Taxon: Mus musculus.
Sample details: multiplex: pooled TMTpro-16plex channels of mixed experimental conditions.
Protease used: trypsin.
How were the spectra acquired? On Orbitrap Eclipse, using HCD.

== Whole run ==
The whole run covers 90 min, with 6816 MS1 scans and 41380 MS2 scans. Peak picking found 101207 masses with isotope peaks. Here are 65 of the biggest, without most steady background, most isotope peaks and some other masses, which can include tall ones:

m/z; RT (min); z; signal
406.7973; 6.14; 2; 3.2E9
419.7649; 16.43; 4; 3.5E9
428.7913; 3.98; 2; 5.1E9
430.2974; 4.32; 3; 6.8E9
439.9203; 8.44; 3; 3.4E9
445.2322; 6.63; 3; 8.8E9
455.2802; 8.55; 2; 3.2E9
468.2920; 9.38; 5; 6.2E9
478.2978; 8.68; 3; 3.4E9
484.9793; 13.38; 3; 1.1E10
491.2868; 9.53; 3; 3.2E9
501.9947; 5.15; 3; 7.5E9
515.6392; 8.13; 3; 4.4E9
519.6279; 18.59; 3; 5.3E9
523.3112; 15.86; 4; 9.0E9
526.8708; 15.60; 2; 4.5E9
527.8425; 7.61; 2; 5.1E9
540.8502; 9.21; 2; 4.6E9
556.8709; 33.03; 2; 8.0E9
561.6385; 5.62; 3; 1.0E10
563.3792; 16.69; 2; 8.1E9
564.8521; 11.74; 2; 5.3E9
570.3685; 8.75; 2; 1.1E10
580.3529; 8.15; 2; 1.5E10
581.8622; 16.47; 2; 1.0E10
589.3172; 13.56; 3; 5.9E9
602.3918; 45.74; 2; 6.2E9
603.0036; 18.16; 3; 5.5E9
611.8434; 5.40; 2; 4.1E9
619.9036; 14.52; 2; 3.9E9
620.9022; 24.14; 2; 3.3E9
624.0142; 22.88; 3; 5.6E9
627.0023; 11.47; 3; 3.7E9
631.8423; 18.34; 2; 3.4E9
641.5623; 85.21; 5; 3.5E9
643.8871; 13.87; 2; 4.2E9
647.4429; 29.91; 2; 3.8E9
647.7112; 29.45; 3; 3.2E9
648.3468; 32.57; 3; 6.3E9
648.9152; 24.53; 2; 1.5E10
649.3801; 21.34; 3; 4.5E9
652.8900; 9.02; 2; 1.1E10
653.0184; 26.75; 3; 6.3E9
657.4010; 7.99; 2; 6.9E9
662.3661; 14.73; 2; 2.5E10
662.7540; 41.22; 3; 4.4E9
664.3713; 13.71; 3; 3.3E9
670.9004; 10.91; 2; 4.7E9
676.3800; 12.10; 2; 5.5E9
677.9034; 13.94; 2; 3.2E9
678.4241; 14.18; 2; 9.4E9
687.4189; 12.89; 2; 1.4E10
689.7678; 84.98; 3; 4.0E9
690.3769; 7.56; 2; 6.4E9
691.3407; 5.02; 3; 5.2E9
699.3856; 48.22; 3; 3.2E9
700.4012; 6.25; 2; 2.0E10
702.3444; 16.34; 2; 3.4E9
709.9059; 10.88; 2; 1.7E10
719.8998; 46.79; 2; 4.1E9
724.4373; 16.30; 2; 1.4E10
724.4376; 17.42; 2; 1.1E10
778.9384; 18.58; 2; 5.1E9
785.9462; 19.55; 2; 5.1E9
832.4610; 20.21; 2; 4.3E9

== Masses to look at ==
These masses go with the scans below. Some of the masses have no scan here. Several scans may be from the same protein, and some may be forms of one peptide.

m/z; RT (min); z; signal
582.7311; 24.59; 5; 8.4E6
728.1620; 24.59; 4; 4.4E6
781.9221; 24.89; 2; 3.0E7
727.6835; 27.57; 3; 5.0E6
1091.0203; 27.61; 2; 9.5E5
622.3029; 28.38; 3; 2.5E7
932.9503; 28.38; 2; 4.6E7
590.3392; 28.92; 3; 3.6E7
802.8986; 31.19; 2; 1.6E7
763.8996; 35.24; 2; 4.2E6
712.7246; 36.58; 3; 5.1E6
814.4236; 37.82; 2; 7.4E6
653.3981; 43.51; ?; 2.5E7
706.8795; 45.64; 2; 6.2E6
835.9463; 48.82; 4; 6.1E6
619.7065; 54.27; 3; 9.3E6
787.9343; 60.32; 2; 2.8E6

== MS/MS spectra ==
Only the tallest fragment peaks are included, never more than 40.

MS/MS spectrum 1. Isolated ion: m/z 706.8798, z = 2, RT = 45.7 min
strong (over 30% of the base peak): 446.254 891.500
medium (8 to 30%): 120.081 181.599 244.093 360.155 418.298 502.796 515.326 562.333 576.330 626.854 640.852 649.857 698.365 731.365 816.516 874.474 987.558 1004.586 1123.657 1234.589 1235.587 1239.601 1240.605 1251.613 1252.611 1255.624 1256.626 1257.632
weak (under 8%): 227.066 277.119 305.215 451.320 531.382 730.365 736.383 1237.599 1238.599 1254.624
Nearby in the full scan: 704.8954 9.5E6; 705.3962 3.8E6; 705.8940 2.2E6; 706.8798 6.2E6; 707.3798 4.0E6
Assignment: [TMTpro]-RAPFDLFEN - 95%
From: Heat shock protein HSP 90-beta (Hsp90ab1, P11499) (or a close relative)
What each peak is: imm. F 120.081; y2-H2O 244.093; int(FE) 277.119; cleaved tag 305.215; int(PFD) 360.155; b5(2+) 446.254; b6(2+) 502.796; b2-NH3 515.326; b7(2+) 576.330; b8(2+) 640.852; prec-NH3(2+) 698.365; b5-NH3 874.474; b5 891.500; b6-NH3 987.558; b6 1004.586

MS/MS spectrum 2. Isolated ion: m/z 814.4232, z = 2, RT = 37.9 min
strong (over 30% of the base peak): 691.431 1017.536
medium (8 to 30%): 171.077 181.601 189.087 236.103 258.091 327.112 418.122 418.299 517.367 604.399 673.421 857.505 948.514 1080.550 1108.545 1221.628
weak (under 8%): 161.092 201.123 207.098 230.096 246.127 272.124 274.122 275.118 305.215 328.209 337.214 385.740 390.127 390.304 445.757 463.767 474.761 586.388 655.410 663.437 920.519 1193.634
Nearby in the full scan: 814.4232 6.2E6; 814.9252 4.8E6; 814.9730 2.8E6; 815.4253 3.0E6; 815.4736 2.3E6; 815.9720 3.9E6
Assignment: [TMTpro]-LVSSPC[Carbamidomethyl]C[Carbamidomethyl]IVTST - 99%
From: Heat shock protein HSP 90-beta (Hsp90ab1, P11499)
What each peak is: y2-H2O 189.087; int(VT) 201.123; y2 207.098; int(PC[Carbamidomethyl]-CO) 230.096; int(C[Carbamidomethyl]I-CO) 246.127; int(PC[Carbamidomethyl]) 258.091; int(SSP) 272.124; int(C[Carbamidomethyl]I) 274.122; cleaved tag 305.215; a1 390.304; int(PC[Carbamidomethyl]C[Carbamidomethyl]) 418.122; b1 418.299; b2 517.367; b3-H2O 586.388; b3 604.399; a4 663.437; b4-H2O 673.421; b4 691.431; a6 920.519; b6 948.514; a7 1080.550; b7 1108.545; a8 1193.634; b8 1221.628

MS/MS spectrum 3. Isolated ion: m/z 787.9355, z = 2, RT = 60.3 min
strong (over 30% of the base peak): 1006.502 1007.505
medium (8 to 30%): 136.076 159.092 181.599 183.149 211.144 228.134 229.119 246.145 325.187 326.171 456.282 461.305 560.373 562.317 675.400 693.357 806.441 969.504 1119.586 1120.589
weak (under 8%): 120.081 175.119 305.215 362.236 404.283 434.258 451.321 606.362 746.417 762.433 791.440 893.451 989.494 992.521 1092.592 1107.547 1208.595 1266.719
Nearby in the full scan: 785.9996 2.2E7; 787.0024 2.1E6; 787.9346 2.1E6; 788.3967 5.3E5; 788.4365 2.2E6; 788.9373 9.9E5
Assignment: [TMTpro]-GVVDSEDLPLNI - 70% or [TMTpro]-GVVDSEDIPLNL - 30%
These differ only by I and L, which have the same mass.
From: Heat shock protein HSP 90-beta (Hsp90ab1, P11499) (or a close relative)
What each peak is, assuming the first: y2-H2O 228.134; y2-NH3 229.119; y2 246.145; cleaved tag 305.215; int(PLN) 325.187; int(DLP) 326.171; b1 362.236; y4 456.282; b2 461.305; b3 560.373; b4 675.400; b5 762.433; b7 1006.502; b8 1119.586

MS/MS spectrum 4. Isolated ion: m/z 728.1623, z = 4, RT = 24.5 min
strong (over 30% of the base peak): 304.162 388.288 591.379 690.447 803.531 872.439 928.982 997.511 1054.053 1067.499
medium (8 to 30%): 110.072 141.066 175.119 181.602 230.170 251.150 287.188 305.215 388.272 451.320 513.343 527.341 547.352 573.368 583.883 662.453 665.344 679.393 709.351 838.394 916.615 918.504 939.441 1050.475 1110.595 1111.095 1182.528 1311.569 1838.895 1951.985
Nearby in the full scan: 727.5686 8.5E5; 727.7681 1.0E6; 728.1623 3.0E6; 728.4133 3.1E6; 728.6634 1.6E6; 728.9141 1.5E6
Assignment: GTK[TMTpro]VILHLK[TMTpro]EDQTEYLEER - 99%
From: Heat shock protein HSP 90-beta (Hsp90ab1, P11499) (or a close relative)
What each peak is: imm. H 110.072; b2-H2O 141.066; y1 175.119; int(LH) 251.150; b3-H2O(2+) 287.188; y2 304.162; cleaved tag 305.215; b7(2+) 527.341; b3-H2O 573.368; b8(2+) 583.883; b3 591.379; a4 662.453; y13(3+) 665.344; b4 690.447; y5 709.351; b5 803.531; y6 838.394; y11(2+) 872.439; b6 916.615; y12(2+) 928.982; y7 939.441; y13(2+) 997.511; y8-NH3 1050.475; y14(2+) 1054.053; y8 1067.499; y15(2+) 1110.595; y15(2+) 13C 1111.095; y9 1182.528; y10 1311.569

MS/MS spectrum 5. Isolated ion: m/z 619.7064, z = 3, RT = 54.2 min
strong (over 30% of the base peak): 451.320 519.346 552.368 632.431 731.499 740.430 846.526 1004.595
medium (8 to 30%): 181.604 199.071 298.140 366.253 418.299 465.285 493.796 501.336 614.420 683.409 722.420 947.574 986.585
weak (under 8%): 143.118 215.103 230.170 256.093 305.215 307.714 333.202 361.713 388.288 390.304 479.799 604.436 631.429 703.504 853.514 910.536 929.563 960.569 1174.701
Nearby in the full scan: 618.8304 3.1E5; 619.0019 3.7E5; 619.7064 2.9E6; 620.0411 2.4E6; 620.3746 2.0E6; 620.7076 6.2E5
Assignment: [TMTpro]-LTIVDTGIGMTK[TMTpro] - 50% or [TMTpro]-LTLVDTGIGMTK[TMTpro] - 50%
These differ only by I and L, which have the same mass.
From: Heat shock protein HSP 90-beta (Hsp90ab1, P11499) (or a close relative)
What each peak is, assuming the first: int(VD) 215.103; cleaved tag 305.215; y3-H2O(2+) 333.202; y4-H2O(2+) 361.713; a1 390.304; b1 418.299; y1 451.320; b2-H2O 501.336; b2 519.346; y2 552.368; a3 604.436; b3-H2O 614.420; b3 632.431; y3 683.409; a4 703.504; y4-H2O 722.420; b4 731.499; y4 740.430; b5 846.526; y5 853.514; y6 910.536; b6-H2O 929.563; b6 947.574; b7-H2O 986.585; b7 1004.595; b9 1174.701

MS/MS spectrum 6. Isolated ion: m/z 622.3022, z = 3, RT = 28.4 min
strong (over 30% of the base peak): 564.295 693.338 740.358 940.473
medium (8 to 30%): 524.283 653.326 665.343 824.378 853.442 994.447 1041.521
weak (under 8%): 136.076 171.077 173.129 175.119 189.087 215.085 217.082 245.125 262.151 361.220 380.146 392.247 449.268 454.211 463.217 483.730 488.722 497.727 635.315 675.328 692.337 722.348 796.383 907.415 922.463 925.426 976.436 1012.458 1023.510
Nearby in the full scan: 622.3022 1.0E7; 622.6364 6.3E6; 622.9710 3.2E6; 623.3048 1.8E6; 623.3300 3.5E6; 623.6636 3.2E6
Assignment: [TMTpro]-SGDEMTSLSEYVSR - 99%
From: Heat shock protein HSP 90-beta (Hsp90ab1, P11499)
What each peak is: imm. Y 136.076; int(TS-H2O) 171.077; y1 175.119; int(TS) 189.087; int(SE) 217.082; y2-NH3 245.125; y2 262.151; y3 361.220; int(SEY) 380.146; b1 392.247; b2 449.268; y4 524.283; b3 564.295; y5-H2O 635.315; y5 653.326; a4 665.343; b4-H2O 675.328; b4 693.338; y6-H2O 722.348; y6 740.358; a5 796.383; b5 824.378; y7 853.442; b6-H2O 907.415; y8-H2O 922.463; b6 925.426; y8 940.473; b7-H2O 994.447; b7 1012.458; y9-H2O 1023.510; y9 1041.521

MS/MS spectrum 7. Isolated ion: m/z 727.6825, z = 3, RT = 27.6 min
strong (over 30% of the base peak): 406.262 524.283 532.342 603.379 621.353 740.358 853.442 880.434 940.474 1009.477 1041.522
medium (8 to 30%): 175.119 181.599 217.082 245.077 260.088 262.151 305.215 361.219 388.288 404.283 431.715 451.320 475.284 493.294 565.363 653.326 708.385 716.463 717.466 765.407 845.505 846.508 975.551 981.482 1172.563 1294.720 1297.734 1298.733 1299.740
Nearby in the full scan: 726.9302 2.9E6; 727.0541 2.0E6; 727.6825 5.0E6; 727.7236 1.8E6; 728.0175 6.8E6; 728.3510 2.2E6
Against scan 6, this peptide measures about 316.14 Da heavier. Recurring here: scan 6's y2, y3, y4, y5, y6, y7, y8 and y9. Moved by the same mass: scan 6's b1 to 708.385 (b4 here), b2 to 765.407 (b5 here), b3 to 880.434 (b6 here), b4 to 1009.477 (b7 here).
Assignment: [TMTpro]-TSQSGDEMTSLSEYVSR - 99%
From: Heat shock protein HSP 90-beta (Hsp90ab1, P11499)
What each peak is: y1 175.119; int(SE) 217.082; int(DE) 245.077; int(SGD) 260.088; y2 262.151; cleaved tag 305.215; y3 361.219; b1 406.262; b2-H2O 475.284; b2 493.294; y4 524.283; b3 621.353; y5 653.326; b4 708.385; y6 740.358; b5 765.407; y7 853.442; b6 880.434; y8 940.474; a7 981.482; b7 1009.477; y9 1041.522; y10 1172.563

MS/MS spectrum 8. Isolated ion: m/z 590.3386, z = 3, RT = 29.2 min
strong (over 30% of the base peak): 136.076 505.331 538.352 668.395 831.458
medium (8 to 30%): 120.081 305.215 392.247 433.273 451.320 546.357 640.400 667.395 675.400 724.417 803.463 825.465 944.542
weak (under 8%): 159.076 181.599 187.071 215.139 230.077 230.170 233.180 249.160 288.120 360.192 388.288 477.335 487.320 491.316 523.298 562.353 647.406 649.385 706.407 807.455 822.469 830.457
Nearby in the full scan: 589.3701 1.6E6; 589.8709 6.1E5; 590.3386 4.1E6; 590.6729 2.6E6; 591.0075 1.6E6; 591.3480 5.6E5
Assignment: [TMTpro]-SIYYITGESK[TMTpro] - 99%
From: Heat shock protein HSP 90-beta (Hsp90ab1, P11499)
What each peak is: imm. Y 136.076; int(TG) 159.076; int(GE) 187.071; int(IT) 215.139; int(TGE) 288.120; cleaved tag 305.215; b1 392.247; y1 451.320; a2 477.335; b2-H2O 487.320; b2 505.331; y2 538.352; a3 640.400; y3-H2O 649.385; y3 667.395; b3 668.395; y4-H2O 706.407; y4 724.417; a4 803.463; y5-H2O 807.455; y5 825.465; b4 831.458; b5 944.542

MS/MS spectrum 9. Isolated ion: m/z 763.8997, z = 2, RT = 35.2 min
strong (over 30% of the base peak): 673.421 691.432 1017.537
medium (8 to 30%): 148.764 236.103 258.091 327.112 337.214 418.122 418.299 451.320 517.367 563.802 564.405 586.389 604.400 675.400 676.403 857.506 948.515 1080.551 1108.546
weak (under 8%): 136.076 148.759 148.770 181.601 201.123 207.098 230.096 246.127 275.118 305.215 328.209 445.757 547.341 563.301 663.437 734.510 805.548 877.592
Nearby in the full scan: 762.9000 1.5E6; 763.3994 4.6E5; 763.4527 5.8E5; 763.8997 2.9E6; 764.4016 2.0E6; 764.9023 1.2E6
Relative to scan 2, the neutral mass is about 101.05 Da lighter. Recurring here: that scan's b1, b2, b3, b4, b6 and b7.
Assignment: [TMTpro]-LVSSPC[Carbamidomethyl]C[Carbamidomethyl]IVTS - 99%
From: Heat shock protein HSP 90-beta (Hsp90ab1, P11499)
What each peak is: int(VT) 201.123; y2 207.098; int(PC[Carbamidomethyl]-CO) 230.096; int(PC[Carbamidomethyl]) 258.091; cleaved tag 305.215; int(PC[Carbamidomethyl]C[Carbamidomethyl]) 418.122; b1 418.299; b2 517.367; b3-H2O 586.389; b3 604.400; a4 663.437; b4-H2O 673.421; b4 691.432; b6 948.515; a7 1080.551; b7 1108.546

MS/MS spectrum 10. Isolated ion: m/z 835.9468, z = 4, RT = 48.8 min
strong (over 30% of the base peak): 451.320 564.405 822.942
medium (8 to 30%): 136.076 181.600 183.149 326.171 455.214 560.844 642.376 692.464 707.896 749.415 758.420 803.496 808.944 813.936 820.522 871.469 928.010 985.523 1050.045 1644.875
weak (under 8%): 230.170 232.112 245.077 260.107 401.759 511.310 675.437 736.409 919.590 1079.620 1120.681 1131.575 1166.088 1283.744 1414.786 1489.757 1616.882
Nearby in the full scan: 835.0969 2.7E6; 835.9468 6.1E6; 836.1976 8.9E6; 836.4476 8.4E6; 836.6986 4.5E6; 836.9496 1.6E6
Assignment: K[TMTpro]RGFEVVYMTEPIDEYC[Carbamidomethyl]VQQLK[TMTpro] - 65% or [TMTpro]-KRGFEVVYMTEPIDEYC[Carbamidomethyl]VQQLK[TMTpro] - 35%
The doubt is over which residue is modified.
From: Heat shock protein HSP 90-beta (Hsp90ab1, P11499)
What each peak is, assuming the first: imm. Y 136.076; int(C[Carbamidomethyl]V-CO) 232.112; int(DE) 245.077; int(C[Carbamidomethyl]V) 260.107; int(PID) 326.171; y1 451.320; int(EPID) 455.214; b6(2+) 511.310; b7(2+) 560.844; y2 564.405; b8(2+) 642.376; y3-NH3 675.437; y3 692.464; b9(2+) 707.896; b10-H2O(2+) 749.415; b10(2+) 758.420; y4-NH3 803.496; b11-H2O(2+) 813.936; y4 820.522; b11(2+) 822.942; b12(2+) 871.469; y5 919.590; b13(2+) 928.010; b14(2+) 985.523; b15(2+) 1050.045; y6 1079.620; b7 1120.681; b16(2+) 1131.575; b8 1283.744; b9 1414.786; a11 1616.882; b11 1644.875

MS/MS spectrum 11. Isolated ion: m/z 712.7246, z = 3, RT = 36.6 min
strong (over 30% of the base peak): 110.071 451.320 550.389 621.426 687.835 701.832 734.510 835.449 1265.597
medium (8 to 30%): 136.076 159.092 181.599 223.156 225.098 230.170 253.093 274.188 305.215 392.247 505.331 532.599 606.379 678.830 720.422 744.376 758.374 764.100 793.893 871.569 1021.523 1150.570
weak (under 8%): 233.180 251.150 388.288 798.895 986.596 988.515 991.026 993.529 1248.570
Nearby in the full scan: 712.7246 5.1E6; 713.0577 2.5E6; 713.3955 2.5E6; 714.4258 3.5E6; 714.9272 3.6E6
Assignment: [TMTpro]-SLTNDWEDHLAVK[TMTpro] - 99%
From: Heat shock protein HSP 90-beta (Hsp90ab1, P11499)
What each peak is: imm. H 110.071; imm. W 159.092; int(HL-CO) 223.156; int(DH-CO) 225.098; int(HL) 251.150; int(DH) 253.093; cleaved tag 305.215; b1 392.247; y1 451.320; b2 505.331; y2 550.389; b3 606.379; y3 621.426; b9(2+) 701.832; b4 720.422; y4 734.510; b10(2+) 758.374; b11(2+) 793.893; b5 835.449; y5 871.569; y6 986.596; a6 993.529; b6 1021.523; b7 1150.570; b8-NH3 1248.570; b8 1265.597

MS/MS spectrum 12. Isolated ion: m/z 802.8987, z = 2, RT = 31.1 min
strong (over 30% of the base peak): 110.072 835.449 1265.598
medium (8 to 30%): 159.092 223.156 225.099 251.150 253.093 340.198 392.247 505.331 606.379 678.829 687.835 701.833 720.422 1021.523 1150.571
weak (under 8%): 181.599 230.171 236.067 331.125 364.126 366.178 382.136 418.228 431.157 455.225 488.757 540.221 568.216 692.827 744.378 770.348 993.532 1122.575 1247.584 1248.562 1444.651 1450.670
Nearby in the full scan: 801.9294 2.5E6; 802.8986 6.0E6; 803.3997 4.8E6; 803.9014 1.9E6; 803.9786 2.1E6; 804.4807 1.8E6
Relative to scan 11, the neutral mass is about 531.37 Da lighter. Shared peaks include scan 11's b2, b3, b4, b5, b6, b7, b8 and b9(2+). Moved by the same mass: scan 11's y5 to 340.198 (y3 here), y6 to 455.225 (y4 here).
Assignment: [TMTpro]-SLTNDWEDHLA - 99%
From: Heat shock protein HSP 90-beta (Hsp90ab1, P11499)
What each peak is: imm. H 110.072; imm. W 159.092; int(HL-CO) 223.156; int(DH-CO) 225.099; int(HL) 251.150; int(DH) 253.093; int(TND) 331.125; y3 340.198; int(EDH-H2O) 364.126; int(DHL) 366.178; int(EDH) 382.136; b1 392.247; int(DWE) 431.157; y4 455.225; b2 505.331; int(WEDH) 568.216; b3 606.379; b9-H2O(2+) 692.827; b9(2+) 701.833; b4 720.422; y6 770.348; b5 835.449; a6 993.532; b6 1021.523; a7 1122.575; b7 1150.571; b8-H2O 1247.584; b8-NH3 1248.562; b8 1265.598

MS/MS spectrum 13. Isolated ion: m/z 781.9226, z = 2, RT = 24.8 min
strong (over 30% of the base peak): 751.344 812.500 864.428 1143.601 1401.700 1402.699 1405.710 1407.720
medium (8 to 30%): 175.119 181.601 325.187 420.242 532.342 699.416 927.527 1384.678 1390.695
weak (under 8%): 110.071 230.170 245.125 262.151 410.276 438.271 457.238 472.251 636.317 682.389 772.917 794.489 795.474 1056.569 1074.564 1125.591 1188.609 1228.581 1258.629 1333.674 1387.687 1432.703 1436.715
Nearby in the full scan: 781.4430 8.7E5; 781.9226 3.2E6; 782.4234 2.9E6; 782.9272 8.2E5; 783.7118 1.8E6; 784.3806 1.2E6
Assignment: [TMTpro]-DSEDLPLNISR - 70% or [TMTpro]-DSEDIPLNLSR - 30%
These differ only by I and L, which have the same mass.
From: Heat shock protein HSP 90-beta (Hsp90ab1, P11499) (or a close relative)
What each peak is, assuming the first: y1 175.119; y2-NH3 245.125; y2 262.151; int(PLN) 325.187; b1 420.242; int(LPLN) 438.271; y4-NH3 472.251; b3 636.317; y6-NH3 682.389; y6 699.416; b4 751.344; prec-H2O(2+) 772.917; y7-H2O 794.489; y7-NH3 795.474; y7 812.500; b5 864.428; y8 927.527; y9 1056.569; b7 1074.564; y10-H2O 1125.591; y10 1143.601; b8 1188.609

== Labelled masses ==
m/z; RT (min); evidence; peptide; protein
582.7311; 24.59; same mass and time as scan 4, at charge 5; GTK[TMTpro]VILHLK[TMTpro]EDQTEYLEER; Hsp90ab1 (or a close relative)
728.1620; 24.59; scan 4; GTK[TMTpro]VILHLK[TMTpro]EDQTEYLEER; Hsp90ab1 (or a close relative)
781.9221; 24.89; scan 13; [TMTpro]-DSEDLPLNISR (I or L uncertain); Hsp90ab1 (or a close relative)
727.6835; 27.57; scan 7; [TMTpro]-TSQSGDEMTSLSEYVSR; Hsp90ab1
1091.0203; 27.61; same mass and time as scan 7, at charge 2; [TMTpro]-TSQSGDEMTSLSEYVSR; Hsp90ab1
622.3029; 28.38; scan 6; [TMTpro]-SGDEMTSLSEYVSR; Hsp90ab1
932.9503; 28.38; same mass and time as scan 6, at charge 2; [TMTpro]-SGDEMTSLSEYVSR; Hsp90ab1
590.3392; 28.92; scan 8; [TMTpro]-SIYYITGESK[TMTpro]; Hsp90ab1
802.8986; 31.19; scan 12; [TMTpro]-SLTNDWEDHLA; Hsp90ab1
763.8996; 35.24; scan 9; [TMTpro]-LVSSPC[Carbamidomethyl]C[Carbamidomethyl]IVTS; Hsp90ab1
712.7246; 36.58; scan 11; [TMTpro]-SLTNDWEDHLAVK[TMTpro]; Hsp90ab1
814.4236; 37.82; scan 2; [TMTpro]-LVSSPC[Carbamidomethyl]C[Carbamidomethyl]IVTST; Hsp90ab1
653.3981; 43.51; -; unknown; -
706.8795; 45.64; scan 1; [TMTpro]-RAPFDLFEN; Hsp90ab1 (or a close relative)
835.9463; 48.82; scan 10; K[TMTpro]RGFEVVYMTEPIDEYC[Carbamidomethyl]VQQLK[TMTpro] (site uncertain); Hsp90ab1
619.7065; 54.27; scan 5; [TMTpro]-LTIVDTGIGMTK[TMTpro] (I or L uncertain); Hsp90ab1 (or a close relative)
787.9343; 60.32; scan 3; [TMTpro]-GVVDSEDLPLNI (I or L uncertain); Hsp90ab1 (or a close relative)

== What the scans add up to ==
- Scans 1, 2, 3, 4, 5, 6, 7, 8, 9, 10, 11, 12 and 13: 13 peptides of Heat shock protein HSP 90-beta (Hsp90ab1, P11499). These scans cover residues 84-95, 178-196, 307-319, 338-346, 379-392, 459-475, 482-491, 505-526 and 584-595 of its 724 residues. 5 of the peptides could also come from a close relative.